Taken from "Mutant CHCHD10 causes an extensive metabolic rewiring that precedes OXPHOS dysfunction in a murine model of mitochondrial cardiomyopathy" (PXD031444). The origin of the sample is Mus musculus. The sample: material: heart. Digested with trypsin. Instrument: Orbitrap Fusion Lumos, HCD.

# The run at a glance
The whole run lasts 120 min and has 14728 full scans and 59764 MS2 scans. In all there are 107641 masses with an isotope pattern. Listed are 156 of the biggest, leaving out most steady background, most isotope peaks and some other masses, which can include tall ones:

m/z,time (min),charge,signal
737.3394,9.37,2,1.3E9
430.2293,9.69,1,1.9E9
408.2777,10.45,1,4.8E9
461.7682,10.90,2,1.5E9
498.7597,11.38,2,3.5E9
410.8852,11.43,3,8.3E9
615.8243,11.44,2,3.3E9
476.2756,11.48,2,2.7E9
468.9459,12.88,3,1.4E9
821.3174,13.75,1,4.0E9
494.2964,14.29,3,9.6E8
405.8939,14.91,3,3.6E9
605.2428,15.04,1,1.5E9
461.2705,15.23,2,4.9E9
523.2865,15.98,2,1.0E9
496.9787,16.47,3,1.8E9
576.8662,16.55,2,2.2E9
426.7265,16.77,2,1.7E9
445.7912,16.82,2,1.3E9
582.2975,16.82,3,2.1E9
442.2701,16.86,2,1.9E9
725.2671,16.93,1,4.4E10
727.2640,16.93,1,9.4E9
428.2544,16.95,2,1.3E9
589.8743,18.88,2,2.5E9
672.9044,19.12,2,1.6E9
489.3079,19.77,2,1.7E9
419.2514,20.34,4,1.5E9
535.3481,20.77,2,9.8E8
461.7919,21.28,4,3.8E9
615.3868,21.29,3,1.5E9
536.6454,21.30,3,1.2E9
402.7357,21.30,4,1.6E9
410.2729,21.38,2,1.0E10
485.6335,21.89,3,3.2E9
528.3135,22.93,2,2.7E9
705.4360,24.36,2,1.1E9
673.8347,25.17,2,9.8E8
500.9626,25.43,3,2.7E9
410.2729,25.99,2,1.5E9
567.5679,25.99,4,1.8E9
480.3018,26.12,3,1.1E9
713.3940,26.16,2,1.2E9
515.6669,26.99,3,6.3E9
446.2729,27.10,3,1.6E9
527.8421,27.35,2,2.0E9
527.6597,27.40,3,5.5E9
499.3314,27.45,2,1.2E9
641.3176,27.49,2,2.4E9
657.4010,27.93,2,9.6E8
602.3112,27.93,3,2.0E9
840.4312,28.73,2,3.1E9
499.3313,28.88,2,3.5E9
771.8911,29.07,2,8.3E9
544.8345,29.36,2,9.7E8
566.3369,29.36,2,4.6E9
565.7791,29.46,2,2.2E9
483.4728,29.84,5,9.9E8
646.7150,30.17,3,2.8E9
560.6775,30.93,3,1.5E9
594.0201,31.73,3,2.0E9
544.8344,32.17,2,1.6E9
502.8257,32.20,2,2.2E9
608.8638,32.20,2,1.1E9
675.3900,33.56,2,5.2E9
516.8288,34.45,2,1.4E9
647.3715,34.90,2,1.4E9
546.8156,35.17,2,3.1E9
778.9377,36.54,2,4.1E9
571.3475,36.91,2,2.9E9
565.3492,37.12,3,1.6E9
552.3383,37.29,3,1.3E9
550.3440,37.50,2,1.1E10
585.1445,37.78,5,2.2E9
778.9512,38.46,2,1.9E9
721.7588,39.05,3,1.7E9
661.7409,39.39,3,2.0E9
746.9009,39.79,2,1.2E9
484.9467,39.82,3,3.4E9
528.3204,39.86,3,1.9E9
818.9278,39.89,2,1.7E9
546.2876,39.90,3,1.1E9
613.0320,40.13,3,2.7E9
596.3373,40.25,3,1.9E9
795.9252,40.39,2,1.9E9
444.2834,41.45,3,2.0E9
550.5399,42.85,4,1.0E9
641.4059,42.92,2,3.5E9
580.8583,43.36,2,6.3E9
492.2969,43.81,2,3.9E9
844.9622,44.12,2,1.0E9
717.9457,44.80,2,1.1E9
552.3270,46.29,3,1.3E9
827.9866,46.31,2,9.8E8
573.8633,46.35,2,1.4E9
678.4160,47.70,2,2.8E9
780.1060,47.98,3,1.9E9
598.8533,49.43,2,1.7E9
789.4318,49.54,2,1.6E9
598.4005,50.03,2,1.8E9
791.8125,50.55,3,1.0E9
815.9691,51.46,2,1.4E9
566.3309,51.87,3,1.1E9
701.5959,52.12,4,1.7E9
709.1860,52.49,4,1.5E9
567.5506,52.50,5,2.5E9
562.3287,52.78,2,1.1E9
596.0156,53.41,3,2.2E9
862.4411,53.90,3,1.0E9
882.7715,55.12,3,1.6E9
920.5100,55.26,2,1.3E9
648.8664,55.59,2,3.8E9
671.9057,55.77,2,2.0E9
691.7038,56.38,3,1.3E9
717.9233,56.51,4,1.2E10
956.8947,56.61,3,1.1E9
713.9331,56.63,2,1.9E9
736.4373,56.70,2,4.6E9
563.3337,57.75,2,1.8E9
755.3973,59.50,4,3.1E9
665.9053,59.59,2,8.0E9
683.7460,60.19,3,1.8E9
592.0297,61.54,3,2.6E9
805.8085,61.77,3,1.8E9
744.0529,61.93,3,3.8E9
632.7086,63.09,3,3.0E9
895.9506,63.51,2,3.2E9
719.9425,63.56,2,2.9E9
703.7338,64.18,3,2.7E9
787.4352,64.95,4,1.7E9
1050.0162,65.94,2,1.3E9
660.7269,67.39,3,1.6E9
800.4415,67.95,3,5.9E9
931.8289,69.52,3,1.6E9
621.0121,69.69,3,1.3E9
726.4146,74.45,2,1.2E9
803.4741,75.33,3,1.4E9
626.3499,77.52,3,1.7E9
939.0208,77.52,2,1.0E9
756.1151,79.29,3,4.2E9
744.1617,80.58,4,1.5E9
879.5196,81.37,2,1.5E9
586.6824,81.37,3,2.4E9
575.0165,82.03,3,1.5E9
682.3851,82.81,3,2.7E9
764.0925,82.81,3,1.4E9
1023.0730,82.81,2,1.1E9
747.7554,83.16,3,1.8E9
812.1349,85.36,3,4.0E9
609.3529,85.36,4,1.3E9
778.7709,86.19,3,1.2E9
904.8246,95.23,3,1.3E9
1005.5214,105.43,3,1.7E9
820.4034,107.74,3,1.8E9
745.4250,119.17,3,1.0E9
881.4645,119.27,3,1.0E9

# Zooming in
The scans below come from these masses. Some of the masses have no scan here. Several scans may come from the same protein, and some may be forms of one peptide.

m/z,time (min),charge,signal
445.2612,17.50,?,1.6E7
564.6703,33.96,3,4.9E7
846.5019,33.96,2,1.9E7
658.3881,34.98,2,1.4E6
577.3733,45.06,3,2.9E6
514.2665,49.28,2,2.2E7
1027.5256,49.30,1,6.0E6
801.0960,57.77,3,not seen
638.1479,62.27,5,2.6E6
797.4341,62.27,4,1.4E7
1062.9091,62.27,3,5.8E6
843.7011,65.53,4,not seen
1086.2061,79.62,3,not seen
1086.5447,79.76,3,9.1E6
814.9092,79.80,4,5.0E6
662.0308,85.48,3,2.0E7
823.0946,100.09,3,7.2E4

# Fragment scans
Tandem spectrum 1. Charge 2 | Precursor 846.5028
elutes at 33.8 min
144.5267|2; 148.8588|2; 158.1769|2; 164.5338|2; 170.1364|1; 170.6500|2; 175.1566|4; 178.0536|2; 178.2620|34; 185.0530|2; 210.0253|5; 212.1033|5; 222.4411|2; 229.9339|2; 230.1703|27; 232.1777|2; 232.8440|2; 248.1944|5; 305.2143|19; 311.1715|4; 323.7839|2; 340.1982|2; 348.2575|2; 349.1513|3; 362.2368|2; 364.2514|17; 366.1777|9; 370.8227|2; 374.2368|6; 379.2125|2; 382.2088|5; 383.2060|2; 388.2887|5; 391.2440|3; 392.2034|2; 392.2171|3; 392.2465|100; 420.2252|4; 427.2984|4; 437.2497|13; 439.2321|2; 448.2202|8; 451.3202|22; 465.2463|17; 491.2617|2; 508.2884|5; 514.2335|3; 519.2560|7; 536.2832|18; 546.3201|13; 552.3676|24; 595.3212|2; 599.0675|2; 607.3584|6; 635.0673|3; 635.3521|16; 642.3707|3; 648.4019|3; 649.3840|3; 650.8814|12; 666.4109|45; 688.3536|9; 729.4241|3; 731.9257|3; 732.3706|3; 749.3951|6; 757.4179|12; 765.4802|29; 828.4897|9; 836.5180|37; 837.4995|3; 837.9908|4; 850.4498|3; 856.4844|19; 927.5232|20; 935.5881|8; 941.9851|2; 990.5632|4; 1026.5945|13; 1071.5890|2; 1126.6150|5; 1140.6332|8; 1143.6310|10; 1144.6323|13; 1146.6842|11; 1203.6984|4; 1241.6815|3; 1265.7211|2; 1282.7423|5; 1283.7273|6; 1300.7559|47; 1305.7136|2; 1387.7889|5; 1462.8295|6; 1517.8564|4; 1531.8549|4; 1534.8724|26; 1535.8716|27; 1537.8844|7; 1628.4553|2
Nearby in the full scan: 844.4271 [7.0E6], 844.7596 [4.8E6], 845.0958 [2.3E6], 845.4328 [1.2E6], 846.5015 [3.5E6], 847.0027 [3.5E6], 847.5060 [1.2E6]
Peptide: [TMTpro]-SPGPNVAVNTK[TMTpro]
Conf.: 99%
Other possibilities: nothing close
Protein: Basement membrane-specific heparan sulfate proteoglycan core protein (Hspg2, Q05793)
Assignments: 392.2465 b1, 1300.7559 y10, 666.4109 y3, 836.5180 y5, 765.4802 y4, 552.3676 y2, 451.3202 y1, 927.5232 b7, 305.2143 intact tag, 856.4844 b6, 536.2832 int. PGPNVA, 465.2463 int. PGPNV, 364.2514 a1, 1026.5945 b8, 546.3201 b3, 650.8814 y10²⁺, 757.4179 b5, 1146.6842 y8, 366.1777 int. PGPN, 828.4897 a6, 1140.6332 b9, 935.5881 y6, 1283.7273 y10-NH3, 1282.7423 y10-H2O, 382.2088 int. PNVA, 212.1033 int. PN, 311.1715 int. PNV, 837.9908 parent-NH3²⁺, 1203.6984 y9, 649.3840 y3-NH3, 648.4019 y3-H2O, 729.4241 a5, 837.4995 parent-H2O²⁺, 642.3707 y10-NH3²⁺, 1241.6815 b10, 595.3212 int. PNVAVN

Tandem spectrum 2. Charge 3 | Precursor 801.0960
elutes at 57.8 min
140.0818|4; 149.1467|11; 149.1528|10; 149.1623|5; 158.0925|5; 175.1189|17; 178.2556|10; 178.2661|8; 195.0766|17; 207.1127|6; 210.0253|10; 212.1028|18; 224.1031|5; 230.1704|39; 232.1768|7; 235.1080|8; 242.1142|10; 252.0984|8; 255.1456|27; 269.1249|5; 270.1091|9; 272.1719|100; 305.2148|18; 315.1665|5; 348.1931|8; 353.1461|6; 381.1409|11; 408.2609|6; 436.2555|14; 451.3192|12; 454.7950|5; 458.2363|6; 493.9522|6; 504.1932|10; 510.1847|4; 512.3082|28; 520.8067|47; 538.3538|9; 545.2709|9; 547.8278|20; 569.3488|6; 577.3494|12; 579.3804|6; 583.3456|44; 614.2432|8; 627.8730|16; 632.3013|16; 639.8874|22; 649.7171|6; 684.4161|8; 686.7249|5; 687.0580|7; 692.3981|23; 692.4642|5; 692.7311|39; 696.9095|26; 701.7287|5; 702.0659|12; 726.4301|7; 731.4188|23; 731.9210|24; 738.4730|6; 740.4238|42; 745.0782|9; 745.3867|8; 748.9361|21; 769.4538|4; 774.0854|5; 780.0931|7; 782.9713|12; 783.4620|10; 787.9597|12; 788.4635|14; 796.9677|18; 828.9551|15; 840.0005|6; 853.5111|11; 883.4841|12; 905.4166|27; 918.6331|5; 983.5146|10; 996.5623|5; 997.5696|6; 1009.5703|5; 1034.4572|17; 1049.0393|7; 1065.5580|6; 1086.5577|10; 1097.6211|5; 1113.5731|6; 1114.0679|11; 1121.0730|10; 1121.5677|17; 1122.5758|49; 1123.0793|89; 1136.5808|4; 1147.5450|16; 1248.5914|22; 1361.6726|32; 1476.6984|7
Peptide: [TMTpro]-MGK[TMTpro]DITLEC[Carbamidomethyl]ISSGEPR
Conf.: 99%
Other possibilities: nothing close
Protein: Basement membrane-specific heparan sulfate proteoglycan core protein (Hspg2, Q05793)
Assignments: 272.1719 y2, 520.8067 b4²⁺, 740.4238 b8-NH3²⁺, 1361.6726 y12, 905.4166 y8, 255.1456 y2-NH3, 1248.5914 y11, 748.9361 b8²⁺, 305.2148 intact tag, 1034.4572 y9, 175.1189 y1, 632.3013 y6, 1147.5450 y10, 627.8730 b6²⁺, 828.9551 b9²⁺, 436.2555 b1, 577.3494 b5²⁺, 983.5146 y15²⁺, 545.2709 y5, 684.4161 b7²⁺, 745.3867 y7, 1476.6984 y13, 408.2609 a1, 1065.5580 b14²⁺, 458.2363 y4, 158.0925 y1-NH3

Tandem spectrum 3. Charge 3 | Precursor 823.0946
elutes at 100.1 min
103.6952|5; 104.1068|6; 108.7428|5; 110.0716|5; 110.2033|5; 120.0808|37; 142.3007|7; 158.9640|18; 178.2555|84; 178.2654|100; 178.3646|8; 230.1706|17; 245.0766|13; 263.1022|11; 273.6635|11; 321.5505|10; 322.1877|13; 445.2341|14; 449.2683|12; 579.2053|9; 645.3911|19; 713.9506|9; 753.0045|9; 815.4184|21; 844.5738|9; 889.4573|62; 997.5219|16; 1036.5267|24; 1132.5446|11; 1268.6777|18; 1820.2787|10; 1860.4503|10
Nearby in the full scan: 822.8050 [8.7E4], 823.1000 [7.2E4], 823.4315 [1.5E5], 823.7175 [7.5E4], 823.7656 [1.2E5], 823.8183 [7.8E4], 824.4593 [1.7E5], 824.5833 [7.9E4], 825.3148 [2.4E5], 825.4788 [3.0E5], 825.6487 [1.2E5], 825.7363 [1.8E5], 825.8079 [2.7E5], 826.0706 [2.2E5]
Peptide: [TMTpro]-SGPVEDFVSLAM[Oxidation]VGGHLEFR
Conf.: 90%
Other possibilities: nothing close
Protein: Basement membrane-specific heparan sulfate proteoglycan core protein (Hspg2, Q05793)
Assignments: 889.4573 b6, 120.0808 imm(F), 1036.5267 b7, 815.4184 y7, 645.3911 b4, 1268.6777 y12-CH4SO, 997.5219 y9-CH4SO, 322.1877 y2, 449.2683 b2, 1132.5446 y10, 110.0716 imm(H)

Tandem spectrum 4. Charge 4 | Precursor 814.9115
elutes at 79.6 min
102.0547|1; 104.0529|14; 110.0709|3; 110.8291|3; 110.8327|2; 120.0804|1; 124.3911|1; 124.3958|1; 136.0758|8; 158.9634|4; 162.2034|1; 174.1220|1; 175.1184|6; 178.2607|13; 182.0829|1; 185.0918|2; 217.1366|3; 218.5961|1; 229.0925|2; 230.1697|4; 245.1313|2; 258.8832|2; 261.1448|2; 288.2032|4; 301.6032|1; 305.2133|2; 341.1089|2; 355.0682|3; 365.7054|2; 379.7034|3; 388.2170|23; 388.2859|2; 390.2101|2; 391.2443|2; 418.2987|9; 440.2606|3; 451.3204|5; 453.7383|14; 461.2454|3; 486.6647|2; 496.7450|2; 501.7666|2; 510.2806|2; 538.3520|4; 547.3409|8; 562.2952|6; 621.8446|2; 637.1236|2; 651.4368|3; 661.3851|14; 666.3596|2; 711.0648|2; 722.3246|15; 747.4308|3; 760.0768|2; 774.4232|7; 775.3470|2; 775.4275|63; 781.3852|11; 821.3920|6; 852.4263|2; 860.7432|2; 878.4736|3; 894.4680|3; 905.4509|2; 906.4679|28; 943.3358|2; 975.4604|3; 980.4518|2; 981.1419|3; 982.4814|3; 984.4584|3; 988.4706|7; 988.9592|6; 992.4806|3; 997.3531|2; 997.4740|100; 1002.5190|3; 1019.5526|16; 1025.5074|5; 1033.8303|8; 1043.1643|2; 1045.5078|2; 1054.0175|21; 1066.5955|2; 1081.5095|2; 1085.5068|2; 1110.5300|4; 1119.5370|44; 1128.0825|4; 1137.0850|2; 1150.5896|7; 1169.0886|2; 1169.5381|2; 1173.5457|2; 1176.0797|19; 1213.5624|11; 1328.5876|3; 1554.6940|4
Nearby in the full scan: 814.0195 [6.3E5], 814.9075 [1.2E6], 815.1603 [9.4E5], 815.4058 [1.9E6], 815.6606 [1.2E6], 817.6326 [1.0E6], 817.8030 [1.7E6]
Peptide: [TMTpro]-LENNMLMLPSVRPEDAGTYVC[Carbamidomethyl]TATNR
Conf.: 99%
Other possibilities: nothing close
Protein: Basement membrane-specific heparan sulfate proteoglycan core protein (Hspg2, Q05793)
Assignments: 997.4740 y18²⁺, 775.4275 b4, 1119.5370 y20²⁺, 906.4679 b5, 1054.0175 y19²⁺, 1176.0797 y21²⁺, 1019.5526 b6, 722.3246 y6, 104.0529 imm(M), 661.3851 b3, 1213.5624 y11, 418.2987 b1, 547.3409 b2, 136.0758 imm(Y), 988.4706 y18-H2O²⁺, 1150.5896 b7, 821.3920 y7, 562.2952 y5, 175.1184 y1, 988.9592 y18-NH3²⁺, 1128.0825 b18-H2O²⁺, 1110.5300 y20-H2O²⁺, 1554.6940 y14, 984.4584 y8, 461.2454 y4, 217.1366 int. ML-CO, 1328.5876 y12, 440.2606 int. PSVR, 747.4308 a4, 878.4736 a5, 1002.5190 b6-NH3, 1045.5078 y19-NH3²⁺, 245.1313 int. ML, 390.2101 y3, 1137.0850 b18²⁺, 229.0925 int. NN, 305.2133 intact tag, 1085.5068 y9, 185.0918 int. PS, 666.3596 int. PSVRPE, 102.0547 imm(E)

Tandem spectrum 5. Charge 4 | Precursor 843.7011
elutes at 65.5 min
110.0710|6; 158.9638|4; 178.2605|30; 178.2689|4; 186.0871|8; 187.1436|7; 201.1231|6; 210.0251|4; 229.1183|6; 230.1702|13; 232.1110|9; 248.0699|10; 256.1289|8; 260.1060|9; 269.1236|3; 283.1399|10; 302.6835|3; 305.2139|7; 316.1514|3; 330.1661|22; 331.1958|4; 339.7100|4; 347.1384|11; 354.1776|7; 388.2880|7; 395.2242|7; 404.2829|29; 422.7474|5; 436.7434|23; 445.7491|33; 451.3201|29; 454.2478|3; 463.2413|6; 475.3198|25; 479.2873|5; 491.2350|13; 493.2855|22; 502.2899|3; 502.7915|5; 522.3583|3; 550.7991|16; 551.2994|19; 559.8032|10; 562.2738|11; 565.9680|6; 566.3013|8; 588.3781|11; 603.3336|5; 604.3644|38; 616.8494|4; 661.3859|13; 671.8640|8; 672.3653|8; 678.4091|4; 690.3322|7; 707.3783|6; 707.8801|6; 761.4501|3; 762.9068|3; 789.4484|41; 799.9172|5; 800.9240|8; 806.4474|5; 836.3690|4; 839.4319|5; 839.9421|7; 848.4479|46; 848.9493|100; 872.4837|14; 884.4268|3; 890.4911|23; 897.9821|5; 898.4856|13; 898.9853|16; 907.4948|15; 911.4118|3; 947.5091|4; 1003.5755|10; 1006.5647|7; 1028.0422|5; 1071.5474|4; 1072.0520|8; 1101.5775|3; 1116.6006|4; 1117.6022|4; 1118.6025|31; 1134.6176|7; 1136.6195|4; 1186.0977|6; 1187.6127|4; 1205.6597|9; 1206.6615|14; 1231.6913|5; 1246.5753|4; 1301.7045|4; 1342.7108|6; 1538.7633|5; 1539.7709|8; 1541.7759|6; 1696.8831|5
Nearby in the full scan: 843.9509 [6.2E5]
Peptide: [TMTpro]-VAEGQTLDLSC[Carbamidomethyl]VVPGQAHAQVTW[Dioxidation]HK[TMTpro]
Conf.: 90%
Other possibilities: nothing close
Protein: Basement membrane-specific heparan sulfate proteoglycan core protein (Hspg2, Q05793)
Assignments: 848.4479 y12²⁺, 789.4484 b5, 604.3644 b3, 1118.6025 b8, 451.3201 y1, 404.2829 b1, 475.3198 b2, 890.4911 b6, 330.1661 int. TLD, 907.4948 y4, 872.4837 b6-H2O, 661.3859 b4, 491.2350 int. PGQAH, 562.2738 int. PGQAHA, 347.1384 int. SC[Carbamidomethyl]V, 588.3781 y2, 1003.5755 b7, 283.1399 int. PGQ, 248.0699 int. SC[Carbamidomethyl], 1205.6597 y7, 260.1060 int. C[Carbamidomethyl]V, 232.1110 int. C[Carbamidomethyl]V-CO, 672.3653 y8²⁺ 13C, 566.3013 y12³⁺ 13C, 186.0871 int. GQ, 671.8640 y8²⁺, 1134.6176 y6, 305.2139 intact tag, 1006.5647 y5, 839.9421 y12-NH3²⁺, 354.1776 int. PGQA, 1342.7108 y8, 707.8801 y9²⁺ 13C, 201.1231 int. LS, 110.0710 imm(H), 565.9680 y12³⁺, 229.1183 int. LD, 707.3783 y9²⁺, 897.9821 y13²⁺, 603.3336 y7²⁺, 1231.6913 b9, 806.4474 y3, 799.9172 y11²⁺, 1117.6022 y6-NH3, 947.5091 y14²⁺, 1101.5775 b8-NH3, 316.1514 int. DLS, 761.4501 a5, 454.2478 y4²⁺

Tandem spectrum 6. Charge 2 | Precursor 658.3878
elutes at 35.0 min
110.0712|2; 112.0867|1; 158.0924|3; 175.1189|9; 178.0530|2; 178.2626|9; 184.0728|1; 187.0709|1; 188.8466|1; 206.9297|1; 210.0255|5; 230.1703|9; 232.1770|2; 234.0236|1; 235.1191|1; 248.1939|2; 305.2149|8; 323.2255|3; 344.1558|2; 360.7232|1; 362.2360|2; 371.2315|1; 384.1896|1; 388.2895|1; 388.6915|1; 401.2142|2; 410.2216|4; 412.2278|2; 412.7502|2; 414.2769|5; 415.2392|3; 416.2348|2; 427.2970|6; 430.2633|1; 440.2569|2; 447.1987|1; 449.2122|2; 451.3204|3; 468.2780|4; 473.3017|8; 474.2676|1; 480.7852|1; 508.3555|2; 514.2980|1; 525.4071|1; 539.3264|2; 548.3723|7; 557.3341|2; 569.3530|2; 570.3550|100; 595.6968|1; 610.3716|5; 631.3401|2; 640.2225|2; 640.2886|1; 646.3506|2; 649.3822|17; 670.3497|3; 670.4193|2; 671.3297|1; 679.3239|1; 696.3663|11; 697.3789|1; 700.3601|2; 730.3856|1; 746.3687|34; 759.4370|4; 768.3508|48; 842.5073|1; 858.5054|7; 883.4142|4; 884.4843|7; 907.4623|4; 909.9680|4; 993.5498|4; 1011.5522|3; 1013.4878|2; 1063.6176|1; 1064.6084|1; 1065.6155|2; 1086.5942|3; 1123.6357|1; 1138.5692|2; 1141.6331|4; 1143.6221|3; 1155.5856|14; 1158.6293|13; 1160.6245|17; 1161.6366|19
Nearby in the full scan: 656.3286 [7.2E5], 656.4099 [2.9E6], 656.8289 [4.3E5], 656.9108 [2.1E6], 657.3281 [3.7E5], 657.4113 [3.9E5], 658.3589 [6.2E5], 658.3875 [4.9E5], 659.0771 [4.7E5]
Peptide: [TMTpro]-APIQQLADR
Conf.: 90%
Other possibilities: nothing close
Protein: Copper-transporting ATPase 2 (Atp7b, Q64446)
Assignments: 649.3822 parent-H2O²⁺, 175.1189 y1, 473.3017 b2, 305.2149 intact tag, 158.0924 y1-NH3, 344.1558 y3-NH3, 474.2676 y4, 730.3856 y6, 842.5073 b5, 1123.6357 b8-H2O, 112.0867 imm(R-NH3)

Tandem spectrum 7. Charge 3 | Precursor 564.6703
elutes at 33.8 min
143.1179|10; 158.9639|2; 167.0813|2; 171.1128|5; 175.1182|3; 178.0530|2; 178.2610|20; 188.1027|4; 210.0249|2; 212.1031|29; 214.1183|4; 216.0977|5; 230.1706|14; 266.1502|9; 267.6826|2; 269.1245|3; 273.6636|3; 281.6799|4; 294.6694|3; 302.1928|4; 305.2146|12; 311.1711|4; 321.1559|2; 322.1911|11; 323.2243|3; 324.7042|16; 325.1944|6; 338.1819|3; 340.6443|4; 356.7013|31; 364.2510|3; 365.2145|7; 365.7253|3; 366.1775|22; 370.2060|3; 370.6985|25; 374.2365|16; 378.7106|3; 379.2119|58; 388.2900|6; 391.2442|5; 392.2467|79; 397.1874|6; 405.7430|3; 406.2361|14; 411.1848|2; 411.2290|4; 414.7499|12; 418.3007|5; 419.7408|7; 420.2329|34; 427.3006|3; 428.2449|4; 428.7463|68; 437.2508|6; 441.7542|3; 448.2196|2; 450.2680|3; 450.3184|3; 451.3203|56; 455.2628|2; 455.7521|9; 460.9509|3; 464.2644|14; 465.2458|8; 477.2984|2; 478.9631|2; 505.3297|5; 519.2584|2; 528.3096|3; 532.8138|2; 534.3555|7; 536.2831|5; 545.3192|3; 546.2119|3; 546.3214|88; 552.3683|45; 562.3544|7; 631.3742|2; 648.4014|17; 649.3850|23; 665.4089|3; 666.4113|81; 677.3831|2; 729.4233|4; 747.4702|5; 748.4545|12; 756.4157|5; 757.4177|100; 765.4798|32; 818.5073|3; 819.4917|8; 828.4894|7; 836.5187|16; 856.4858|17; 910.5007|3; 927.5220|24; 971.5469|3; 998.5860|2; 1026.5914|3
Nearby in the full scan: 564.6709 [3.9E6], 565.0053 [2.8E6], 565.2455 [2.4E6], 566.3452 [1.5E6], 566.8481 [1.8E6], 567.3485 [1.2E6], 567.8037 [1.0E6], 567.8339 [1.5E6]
Same neutral mass as scan 1, at another charge and at about the same time. The peaks in common include that scan's b6, b7, b8, y1, y2, y3, y4 and y5.
Peptide: [TMTpro]-SPGPNVAVNTK[TMTpro]
Conf.: 99%
Other possibilities: nothing close
Protein: Basement membrane-specific heparan sulfate proteoglycan core protein (Hspg2, Q05793)
Assignments: 757.4177 b5, 546.3214 b3, 666.4113 y3, 392.2467 b1, 451.3203 y1, 552.3683 y2, 765.4798 y4, 212.1031 int. PN, 927.5220 b7, 649.3850 y3-NH3, 366.1775 int. PGPN, 856.4858 b6, 648.4014 y3-H2O, 324.7042 y3-H2O²⁺, 374.2365 y4-H2O²⁺, 836.5187 y5, 748.4545 y4-NH3, 305.2146 intact tag, 143.1179 int. VA-CO, 819.4917 y5-NH3, 465.2458 int. PGPNV, 828.4894 a6, 534.3555 y2-H2O, 325.1944 y3-NH3²⁺, 171.1128 int. VA, 747.4702 y4-H2O, 216.0977 int. NT, 536.2831 int. PGPNVA, 214.1183 int. NV, 311.1711 int. PNV, 729.4233 a5, 188.1027 int. NT-CO, 1026.5914 b8, 818.5073 y5-H2O, 910.5007 b7-NH3, 364.2510 a1, 528.3096 b3-H2O, 269.1245 int. GPN, 267.6826 y2-H2O²⁺

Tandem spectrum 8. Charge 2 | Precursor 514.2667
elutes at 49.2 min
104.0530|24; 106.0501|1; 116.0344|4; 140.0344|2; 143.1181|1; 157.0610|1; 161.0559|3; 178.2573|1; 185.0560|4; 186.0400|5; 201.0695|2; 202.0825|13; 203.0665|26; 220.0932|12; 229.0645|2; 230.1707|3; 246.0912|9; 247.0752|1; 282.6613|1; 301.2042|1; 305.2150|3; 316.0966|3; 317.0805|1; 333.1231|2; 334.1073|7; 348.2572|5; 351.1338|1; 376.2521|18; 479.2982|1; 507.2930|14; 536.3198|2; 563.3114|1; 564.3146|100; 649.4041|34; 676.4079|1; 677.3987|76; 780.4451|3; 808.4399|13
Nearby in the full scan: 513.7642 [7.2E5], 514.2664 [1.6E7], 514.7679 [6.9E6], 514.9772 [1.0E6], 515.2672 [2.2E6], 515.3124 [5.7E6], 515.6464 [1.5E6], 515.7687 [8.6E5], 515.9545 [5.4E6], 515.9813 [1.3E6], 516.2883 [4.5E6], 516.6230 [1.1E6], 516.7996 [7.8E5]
Peptide: [TMTpro]-AMGIMNS
Conf.: 99%
Other possibilities: nothing close
Protein: Histone H2B type 1-C/E/G (H2bc4, Q6ZWY9) (or a close relative)
Assignments: 564.3146 b3, 677.3987 b4, 649.4041 a4, 203.0665 y2-NH3, 104.0530 imm(M), 376.2521 b1, 507.2930 b2, 808.4399 b5, 202.0825 y2-H2O, 220.0932 y2, 246.0912 int. MN, 334.1073 y3-NH3, 348.2572 a1, 780.4451 a5, 305.2150 intact tag, 333.1231 y3-H2O, 536.3198 a3, 479.2982 a2, 351.1338 y3, 106.0501 y1

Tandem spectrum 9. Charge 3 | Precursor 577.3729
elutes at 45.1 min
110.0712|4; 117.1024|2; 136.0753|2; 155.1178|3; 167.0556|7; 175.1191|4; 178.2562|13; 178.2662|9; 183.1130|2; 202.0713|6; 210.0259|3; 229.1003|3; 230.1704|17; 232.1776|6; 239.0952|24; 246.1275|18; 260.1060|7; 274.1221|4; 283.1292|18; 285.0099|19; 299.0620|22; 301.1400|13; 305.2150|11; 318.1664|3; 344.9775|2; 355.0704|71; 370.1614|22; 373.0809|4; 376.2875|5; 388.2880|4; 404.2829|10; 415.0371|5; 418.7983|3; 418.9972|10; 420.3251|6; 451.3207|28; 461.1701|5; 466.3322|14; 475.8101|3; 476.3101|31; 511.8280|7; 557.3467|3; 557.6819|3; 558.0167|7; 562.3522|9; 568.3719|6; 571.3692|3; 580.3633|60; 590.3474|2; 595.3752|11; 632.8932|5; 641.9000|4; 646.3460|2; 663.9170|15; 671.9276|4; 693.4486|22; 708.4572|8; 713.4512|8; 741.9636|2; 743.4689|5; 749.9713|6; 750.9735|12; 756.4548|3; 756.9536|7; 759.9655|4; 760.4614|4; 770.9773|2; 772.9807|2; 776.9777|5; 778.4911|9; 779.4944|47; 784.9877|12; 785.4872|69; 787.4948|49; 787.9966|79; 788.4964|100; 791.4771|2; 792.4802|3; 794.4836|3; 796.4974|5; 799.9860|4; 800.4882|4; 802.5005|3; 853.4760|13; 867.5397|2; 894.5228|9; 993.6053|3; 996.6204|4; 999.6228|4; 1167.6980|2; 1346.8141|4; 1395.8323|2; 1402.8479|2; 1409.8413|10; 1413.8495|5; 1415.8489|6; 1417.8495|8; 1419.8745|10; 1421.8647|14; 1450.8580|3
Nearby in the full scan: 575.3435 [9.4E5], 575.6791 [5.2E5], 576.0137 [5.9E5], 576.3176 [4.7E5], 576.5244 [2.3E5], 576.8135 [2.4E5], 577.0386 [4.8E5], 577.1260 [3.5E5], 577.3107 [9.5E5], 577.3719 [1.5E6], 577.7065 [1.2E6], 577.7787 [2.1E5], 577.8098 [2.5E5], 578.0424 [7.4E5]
Peptide: [TMTpro]-VK[TMTpro]DATRK[TMTpro]
Conf.: 90%
Other possibilities: nothing close
Protein: Carbamoyl-phosphate synthase [ammonia], mitochondrial (Cps1, Q8C196)
Assignments: 779.4944 y4, 476.3101 b3²⁺, 451.3207 y1, 663.9170 y6²⁺, 305.2150 intact tag, 404.2829 b1, 562.3522 b5²⁺, 894.5228 y5, 708.4572 y3, 511.8280 b4²⁺, 376.2875 a1, 418.7983 b2²⁺, 571.3692 parent-H2O³⁺

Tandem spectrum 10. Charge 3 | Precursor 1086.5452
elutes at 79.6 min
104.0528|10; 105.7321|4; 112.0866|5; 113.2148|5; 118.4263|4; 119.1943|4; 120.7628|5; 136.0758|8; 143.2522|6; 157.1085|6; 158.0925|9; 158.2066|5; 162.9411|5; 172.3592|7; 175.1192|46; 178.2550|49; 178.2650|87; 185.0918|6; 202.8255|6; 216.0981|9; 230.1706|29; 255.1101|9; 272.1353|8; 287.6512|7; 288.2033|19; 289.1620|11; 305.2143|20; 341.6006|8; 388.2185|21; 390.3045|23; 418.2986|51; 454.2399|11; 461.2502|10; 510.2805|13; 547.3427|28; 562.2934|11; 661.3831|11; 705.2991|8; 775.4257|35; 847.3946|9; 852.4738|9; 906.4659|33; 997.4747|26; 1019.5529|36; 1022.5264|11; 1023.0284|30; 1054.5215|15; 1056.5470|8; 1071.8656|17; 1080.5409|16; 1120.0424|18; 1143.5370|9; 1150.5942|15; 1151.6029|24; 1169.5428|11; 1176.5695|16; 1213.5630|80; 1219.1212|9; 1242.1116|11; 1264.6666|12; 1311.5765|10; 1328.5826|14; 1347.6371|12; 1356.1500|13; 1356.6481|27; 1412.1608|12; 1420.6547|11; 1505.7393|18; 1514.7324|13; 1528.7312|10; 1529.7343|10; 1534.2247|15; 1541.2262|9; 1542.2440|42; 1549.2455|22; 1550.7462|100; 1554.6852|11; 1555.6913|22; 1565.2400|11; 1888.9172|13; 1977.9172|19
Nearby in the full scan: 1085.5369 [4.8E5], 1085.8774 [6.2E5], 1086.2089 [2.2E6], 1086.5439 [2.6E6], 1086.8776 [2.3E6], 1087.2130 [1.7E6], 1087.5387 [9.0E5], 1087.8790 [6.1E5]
Peptide: [TMTpro]-LENNMLMLPSVRPEDAGTYVC[Carbamidomethyl]TATNR picked at isotope +1
Conf.: 25%
Other possibilities: nothing close
Protein: Basement membrane-specific heparan sulfate proteoglycan core protein (Hspg2, Q05793), if the peptide is right
Assignments: 1213.5630 y11, 418.2986 b1, 175.1192 y1, 1019.5529 b6, 775.4257 b4, 906.4659 b5, 1023.0284 b15²⁺ 13C, 547.3427 b2, 997.4747 y18²⁺, 1151.6029 b7 13C, 390.3045 a1, 1555.6913 y14 13C, 305.2143 intact tag, 1080.5409 parent-NH3³⁺, 1150.5942 b7, 1328.5826 y12, 289.1620 y2, 1554.6852 y14, 562.2934 y5, 1022.5264 b15²⁺, 661.3831 b3, 104.0528 imm(M), 1311.5765 y12-NH3, 461.2502 y4, 158.0925 y1-NH3, 136.0758 imm(Y), 705.2991 y6-NH3, 272.1353 y2-NH3, 157.1085 y1-H2O, 112.0866 imm(R-NH3)

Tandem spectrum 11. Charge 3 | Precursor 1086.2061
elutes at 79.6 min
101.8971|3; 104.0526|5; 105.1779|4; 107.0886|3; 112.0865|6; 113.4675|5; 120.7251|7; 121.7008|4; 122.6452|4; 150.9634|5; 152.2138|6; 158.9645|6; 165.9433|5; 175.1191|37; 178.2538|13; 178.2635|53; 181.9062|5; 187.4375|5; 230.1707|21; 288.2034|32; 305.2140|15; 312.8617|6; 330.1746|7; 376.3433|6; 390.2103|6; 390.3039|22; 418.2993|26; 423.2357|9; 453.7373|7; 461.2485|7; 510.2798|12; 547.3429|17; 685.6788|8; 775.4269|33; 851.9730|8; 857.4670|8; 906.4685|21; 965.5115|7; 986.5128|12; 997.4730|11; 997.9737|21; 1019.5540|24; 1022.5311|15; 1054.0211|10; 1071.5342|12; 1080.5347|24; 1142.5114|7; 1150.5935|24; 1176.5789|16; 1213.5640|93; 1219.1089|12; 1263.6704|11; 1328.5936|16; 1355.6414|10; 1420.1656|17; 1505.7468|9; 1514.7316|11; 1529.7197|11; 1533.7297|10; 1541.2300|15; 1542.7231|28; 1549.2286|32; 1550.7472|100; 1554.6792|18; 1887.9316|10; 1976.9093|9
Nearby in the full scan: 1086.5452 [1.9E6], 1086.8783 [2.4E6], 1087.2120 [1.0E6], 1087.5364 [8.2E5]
The same neutral mass as scan 4, in a different charge state and at about the same time. Recurring here: scan 4's y1, y3, y4, y11, y12, y14, y18²⁺ and y19²⁺.
Peptide: [TMTpro]-LENNMLMLPSVRPEDAGTYVC[Carbamidomethyl]TATNR
Conf.: 99%
Other possibilities: nothing close
Protein: Basement membrane-specific heparan sulfate proteoglycan core protein (Hspg2, Q05793)
Assignments: 1213.5640 y11, 175.1191 y1, 775.4269 b4, 418.2993 b1, 1080.5347 parent-NH3³⁺, 1019.5540 b6, 1150.5935 b7, 390.3039 a1, 906.4685 b5, 997.9737 y18²⁺ 13C, 1554.6792 y14, 547.3429 b2, 1420.1656 y25²⁺, 1328.5936 y12, 1022.5311 b15²⁺, 305.2140 intact tag, 997.4730 y18²⁺, 1263.6704 b8, 1054.0211 y19²⁺, 1355.6414 y24²⁺, 1976.9093 y18-NH3, 851.9730 b12²⁺, 461.2485 y4, 390.2103 y3, 112.0865 imm(R-NH3), 104.0526 imm(M)

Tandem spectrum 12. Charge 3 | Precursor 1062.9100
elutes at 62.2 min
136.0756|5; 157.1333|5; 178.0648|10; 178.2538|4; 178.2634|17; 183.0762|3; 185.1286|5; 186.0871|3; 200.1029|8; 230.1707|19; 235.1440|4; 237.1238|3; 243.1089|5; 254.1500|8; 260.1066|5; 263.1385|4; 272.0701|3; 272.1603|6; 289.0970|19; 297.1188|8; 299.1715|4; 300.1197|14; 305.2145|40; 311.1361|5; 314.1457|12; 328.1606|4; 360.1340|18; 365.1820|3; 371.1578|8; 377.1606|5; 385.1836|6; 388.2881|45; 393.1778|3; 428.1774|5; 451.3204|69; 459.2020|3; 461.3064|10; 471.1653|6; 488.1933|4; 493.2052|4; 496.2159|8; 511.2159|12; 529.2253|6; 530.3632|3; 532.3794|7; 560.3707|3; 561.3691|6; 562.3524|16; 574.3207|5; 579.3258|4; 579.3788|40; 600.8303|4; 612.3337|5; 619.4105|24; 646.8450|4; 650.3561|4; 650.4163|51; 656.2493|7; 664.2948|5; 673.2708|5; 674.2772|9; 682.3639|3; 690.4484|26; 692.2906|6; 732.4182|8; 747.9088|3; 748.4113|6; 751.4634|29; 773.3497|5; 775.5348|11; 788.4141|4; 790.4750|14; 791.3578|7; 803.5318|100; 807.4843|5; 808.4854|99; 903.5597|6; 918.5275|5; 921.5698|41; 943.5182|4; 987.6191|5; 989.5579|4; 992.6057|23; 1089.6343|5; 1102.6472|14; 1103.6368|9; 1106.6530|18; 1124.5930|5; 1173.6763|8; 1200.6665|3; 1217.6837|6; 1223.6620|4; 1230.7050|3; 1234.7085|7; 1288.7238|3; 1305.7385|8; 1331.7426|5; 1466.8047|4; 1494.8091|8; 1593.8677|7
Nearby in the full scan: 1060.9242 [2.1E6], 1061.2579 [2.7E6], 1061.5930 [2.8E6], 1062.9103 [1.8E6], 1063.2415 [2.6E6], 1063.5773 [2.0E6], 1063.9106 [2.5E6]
Peptide: IASVK[TMTpro]PSDAGTYVC[Carbamidomethyl]QAQNALGTAQK[TMTpro]
Conf.: 99%
Other possibilities: nothing close
Protein: Basement membrane-specific heparan sulfate proteoglycan core protein (Hspg2, Q05793)
Assignments: 803.5318 b5, 808.4854 y5, 451.3204 y1, 650.4163 y3, 921.5698 y6, 579.3788 y2, 305.2145 intact tag, 751.4634 y4, 690.4484 int. ASVK[TMTpro], 619.4105 int. SVK[TMTpro], 992.6057 y7, 289.0970 int. C[Carbamidomethyl]Q, 360.1340 int. C[Carbamidomethyl]QA, 1106.6530 y8, 562.3524 y2-NH3, 790.4750 y5-H2O, 1102.6472 b8, 300.1197 int. PSD, 314.1457 int. AQN, 775.5348 a5, 371.1578 int. PSDA, 732.4182 int. K[TMTpro]PSD, 1173.6763 b9, 200.1029 int. QA, 1494.8091 b12, 1305.7385 y10, 254.1500 b3-H2O, 532.3794 int. VK[TMTpro], 1593.8677 b13, 1234.7085 y9, 529.2253 int. PSDAGT, 385.1836 int. AQNA, 1217.6837 y9-NH3, 903.5597 y6-H2O, 561.3691 y2-H2O, 272.1603 b3, 748.4113 b12²⁺ 13C, 243.1089 int. QN, 260.1066 int. VC[Carbamidomethyl], 1331.7426 b11, 987.6191 b7, 428.1774 int. PSDAG, 136.0756 imm(Y), 157.1333 a2, 185.1286 b2, 299.1715 int. NAL, 488.1933 int. C[Carbamidomethyl]QAQ, 328.1606 int. QAQ, 235.1440 int. YV-CO, 788.4141 y12-H2O²⁺, 263.1385 int. YV, 459.2020 int. VC[Carbamidomethyl]QA, 393.1778 int. AGTY, 530.3632 int. K[TMTpro]P, 186.0871 int. NA, 1230.7050 b10, 1288.7238 y10-NH3, 747.9088 b12²⁺

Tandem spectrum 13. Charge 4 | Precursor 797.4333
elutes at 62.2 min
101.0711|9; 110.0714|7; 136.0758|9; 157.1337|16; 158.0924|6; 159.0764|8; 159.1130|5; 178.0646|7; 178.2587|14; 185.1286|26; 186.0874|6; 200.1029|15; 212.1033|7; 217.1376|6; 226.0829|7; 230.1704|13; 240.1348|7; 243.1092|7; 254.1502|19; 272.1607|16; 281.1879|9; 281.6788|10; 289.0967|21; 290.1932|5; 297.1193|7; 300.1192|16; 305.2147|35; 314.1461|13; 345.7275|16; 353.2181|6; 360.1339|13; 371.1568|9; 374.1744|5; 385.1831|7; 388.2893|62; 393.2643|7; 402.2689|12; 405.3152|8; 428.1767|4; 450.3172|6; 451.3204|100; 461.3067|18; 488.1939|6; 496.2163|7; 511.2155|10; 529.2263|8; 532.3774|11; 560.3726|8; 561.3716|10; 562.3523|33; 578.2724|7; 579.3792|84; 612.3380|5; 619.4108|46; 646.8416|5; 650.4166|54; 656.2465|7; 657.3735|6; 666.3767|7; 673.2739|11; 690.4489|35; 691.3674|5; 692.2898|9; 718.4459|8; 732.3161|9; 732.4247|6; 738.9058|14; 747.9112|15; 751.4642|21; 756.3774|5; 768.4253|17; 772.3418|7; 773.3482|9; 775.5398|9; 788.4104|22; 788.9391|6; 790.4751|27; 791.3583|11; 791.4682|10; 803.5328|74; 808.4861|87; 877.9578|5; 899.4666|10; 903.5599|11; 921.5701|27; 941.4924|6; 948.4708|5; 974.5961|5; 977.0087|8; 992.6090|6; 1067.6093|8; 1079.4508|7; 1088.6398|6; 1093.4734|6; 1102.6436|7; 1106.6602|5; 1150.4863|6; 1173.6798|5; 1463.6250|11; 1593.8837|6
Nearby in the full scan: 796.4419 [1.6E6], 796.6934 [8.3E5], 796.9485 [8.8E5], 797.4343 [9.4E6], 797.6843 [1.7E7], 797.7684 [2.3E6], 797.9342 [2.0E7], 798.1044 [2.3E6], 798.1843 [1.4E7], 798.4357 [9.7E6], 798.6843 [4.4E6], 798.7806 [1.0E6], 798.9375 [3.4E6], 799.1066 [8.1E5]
Same neutral mass as scan 12, in a different charge state and at about the same time. Shared peaks include scan 12's y1, y2, y3, y4, y5, y6, y7 and y8.
Peptide: IASVK[TMTpro]PSDAGTYVC[Carbamidomethyl]QAQNALGTAQK[TMTpro]
Conf.: 99%
Other possibilities: nothing close
Protein: Basement membrane-specific heparan sulfate proteoglycan core protein (Hspg2, Q05793)
Assignments: 451.3204 y1, 808.4861 y5, 579.3792 y2, 803.5328 b5, 650.4166 y3, 619.4108 int. SVK[TMTpro], 305.2147 intact tag, 690.4489 int. ASVK[TMTpro], 562.3523 y2-NH3, 921.5701 y6, 790.4751 y5-H2O, 185.1286 b2, 788.4104 y12-H2O²⁺, 751.4642 y4, 289.0967 int. C[Carbamidomethyl]Q, 254.1502 b3-H2O, 157.1337 a2, 300.1192 int. PSD, 272.1607 b3, 200.1029 int. QA, 747.9112 b12²⁺, 738.9058 b12-H2O²⁺, 314.1461 int. AQN, 360.1339 int. C[Carbamidomethyl]QA, 402.2689 b5²⁺, 532.3774 int. VK[TMTpro], 903.5599 y6-H2O, 561.3716 y2-H2O, 281.6788 y2-NH3²⁺, 101.0711 imm(Q), 371.1568 int. PSDA, 136.0758 imm(Y), 775.5398 a5, 977.0087 b16²⁺, 529.2263 int. PSDAGT, 159.0764 int. AS, 243.1092 int. QN, 666.3767 b11²⁺, 393.2643 b5-H2O²⁺, 1102.6436 b8, 385.1831 int. AQNA, 353.2181 b4-H2O, 788.9391 b13-NH3²⁺, 1088.6398 y8-H2O, 992.6090 y7, 941.4924 b15²⁺, 488.1939 int. C[Carbamidomethyl]QAQ, 1593.8837 b13, 657.3735 b11-H2O²⁺, 158.0924 int. NA-CO, 732.4247 int. K[TMTpro]PSD, 186.0874 int. NA, 1173.6798 b9, 974.5961 y7-H2O, 1106.6602 y8, 290.1932 y2²⁺, 428.1767 int. PSDAG

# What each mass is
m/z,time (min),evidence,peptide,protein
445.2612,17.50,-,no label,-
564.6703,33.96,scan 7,[TMTpro]-SPGPNVAVNTK[TMTpro],Hspg2
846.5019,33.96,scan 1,[TMTpro]-SPGPNVAVNTK[TMTpro],Hspg2
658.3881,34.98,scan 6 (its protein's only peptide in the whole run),[TMTpro]-APIQQLADR,Atp7b (rests on one peptide)
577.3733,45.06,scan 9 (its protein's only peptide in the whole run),[TMTpro]-VK[TMTpro]DATRK[TMTpro],Cps1 (rests on one peptide)
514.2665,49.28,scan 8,[TMTpro]-AMGIMNS,H2bc4 (or a close relative)
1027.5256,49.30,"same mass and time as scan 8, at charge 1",[TMTpro]-AMGIMNS,H2bc4 (or a close relative)
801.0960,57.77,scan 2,[TMTpro]-MGK[TMTpro]DITLEC[Carbamidomethyl]ISSGEPR,Hspg2
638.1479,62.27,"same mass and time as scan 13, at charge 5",IASVK[TMTpro]PSDAGTYVC[Carbamidomethyl]QAQNALGTAQK[TMTpro],Hspg2
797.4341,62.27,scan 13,IASVK[TMTpro]PSDAGTYVC[Carbamidomethyl]QAQNALGTAQK[TMTpro],Hspg2
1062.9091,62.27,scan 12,IASVK[TMTpro]PSDAGTYVC[Carbamidomethyl]QAQNALGTAQK[TMTpro],Hspg2
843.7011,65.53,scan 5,[TMTpro]-VAEGQTLDLSC[Carbamidomethyl]VVPGQAHAQVTW[Dioxidation]HK[TMTpro],Hspg2
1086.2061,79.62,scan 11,[TMTpro]-LENNMLMLPSVRPEDAGTYVC[Carbamidomethyl]TATNR,Hspg2
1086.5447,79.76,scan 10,[TMTpro]-LENNMLMLPSVRPEDAGTYVC[Carbamidomethyl]TATNR picked at isotope +1 (only a guess),"Hspg2, if the peptide is right"
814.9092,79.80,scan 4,[TMTpro]-LENNMLMLPSVRPEDAGTYVC[Carbamidomethyl]TATNR,Hspg2
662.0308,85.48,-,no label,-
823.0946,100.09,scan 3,[TMTpro]-SGPVEDFVSLAM[Oxidation]VGGHLEFR,Hspg2

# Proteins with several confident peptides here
- Scans 1, 2, 3, 4, 5, 7, 11, 12 and 13: 6 peptides of Basement membrane-specific heparan sulfate proteoglycan core protein (Hspg2, Q05793). These scans cover residues 2160-2184, 2448-2463, 2493-2517, 2942-2967, 3290-3309 and 3635-3645 of its 3707 residues. Scan 10 may belong here too.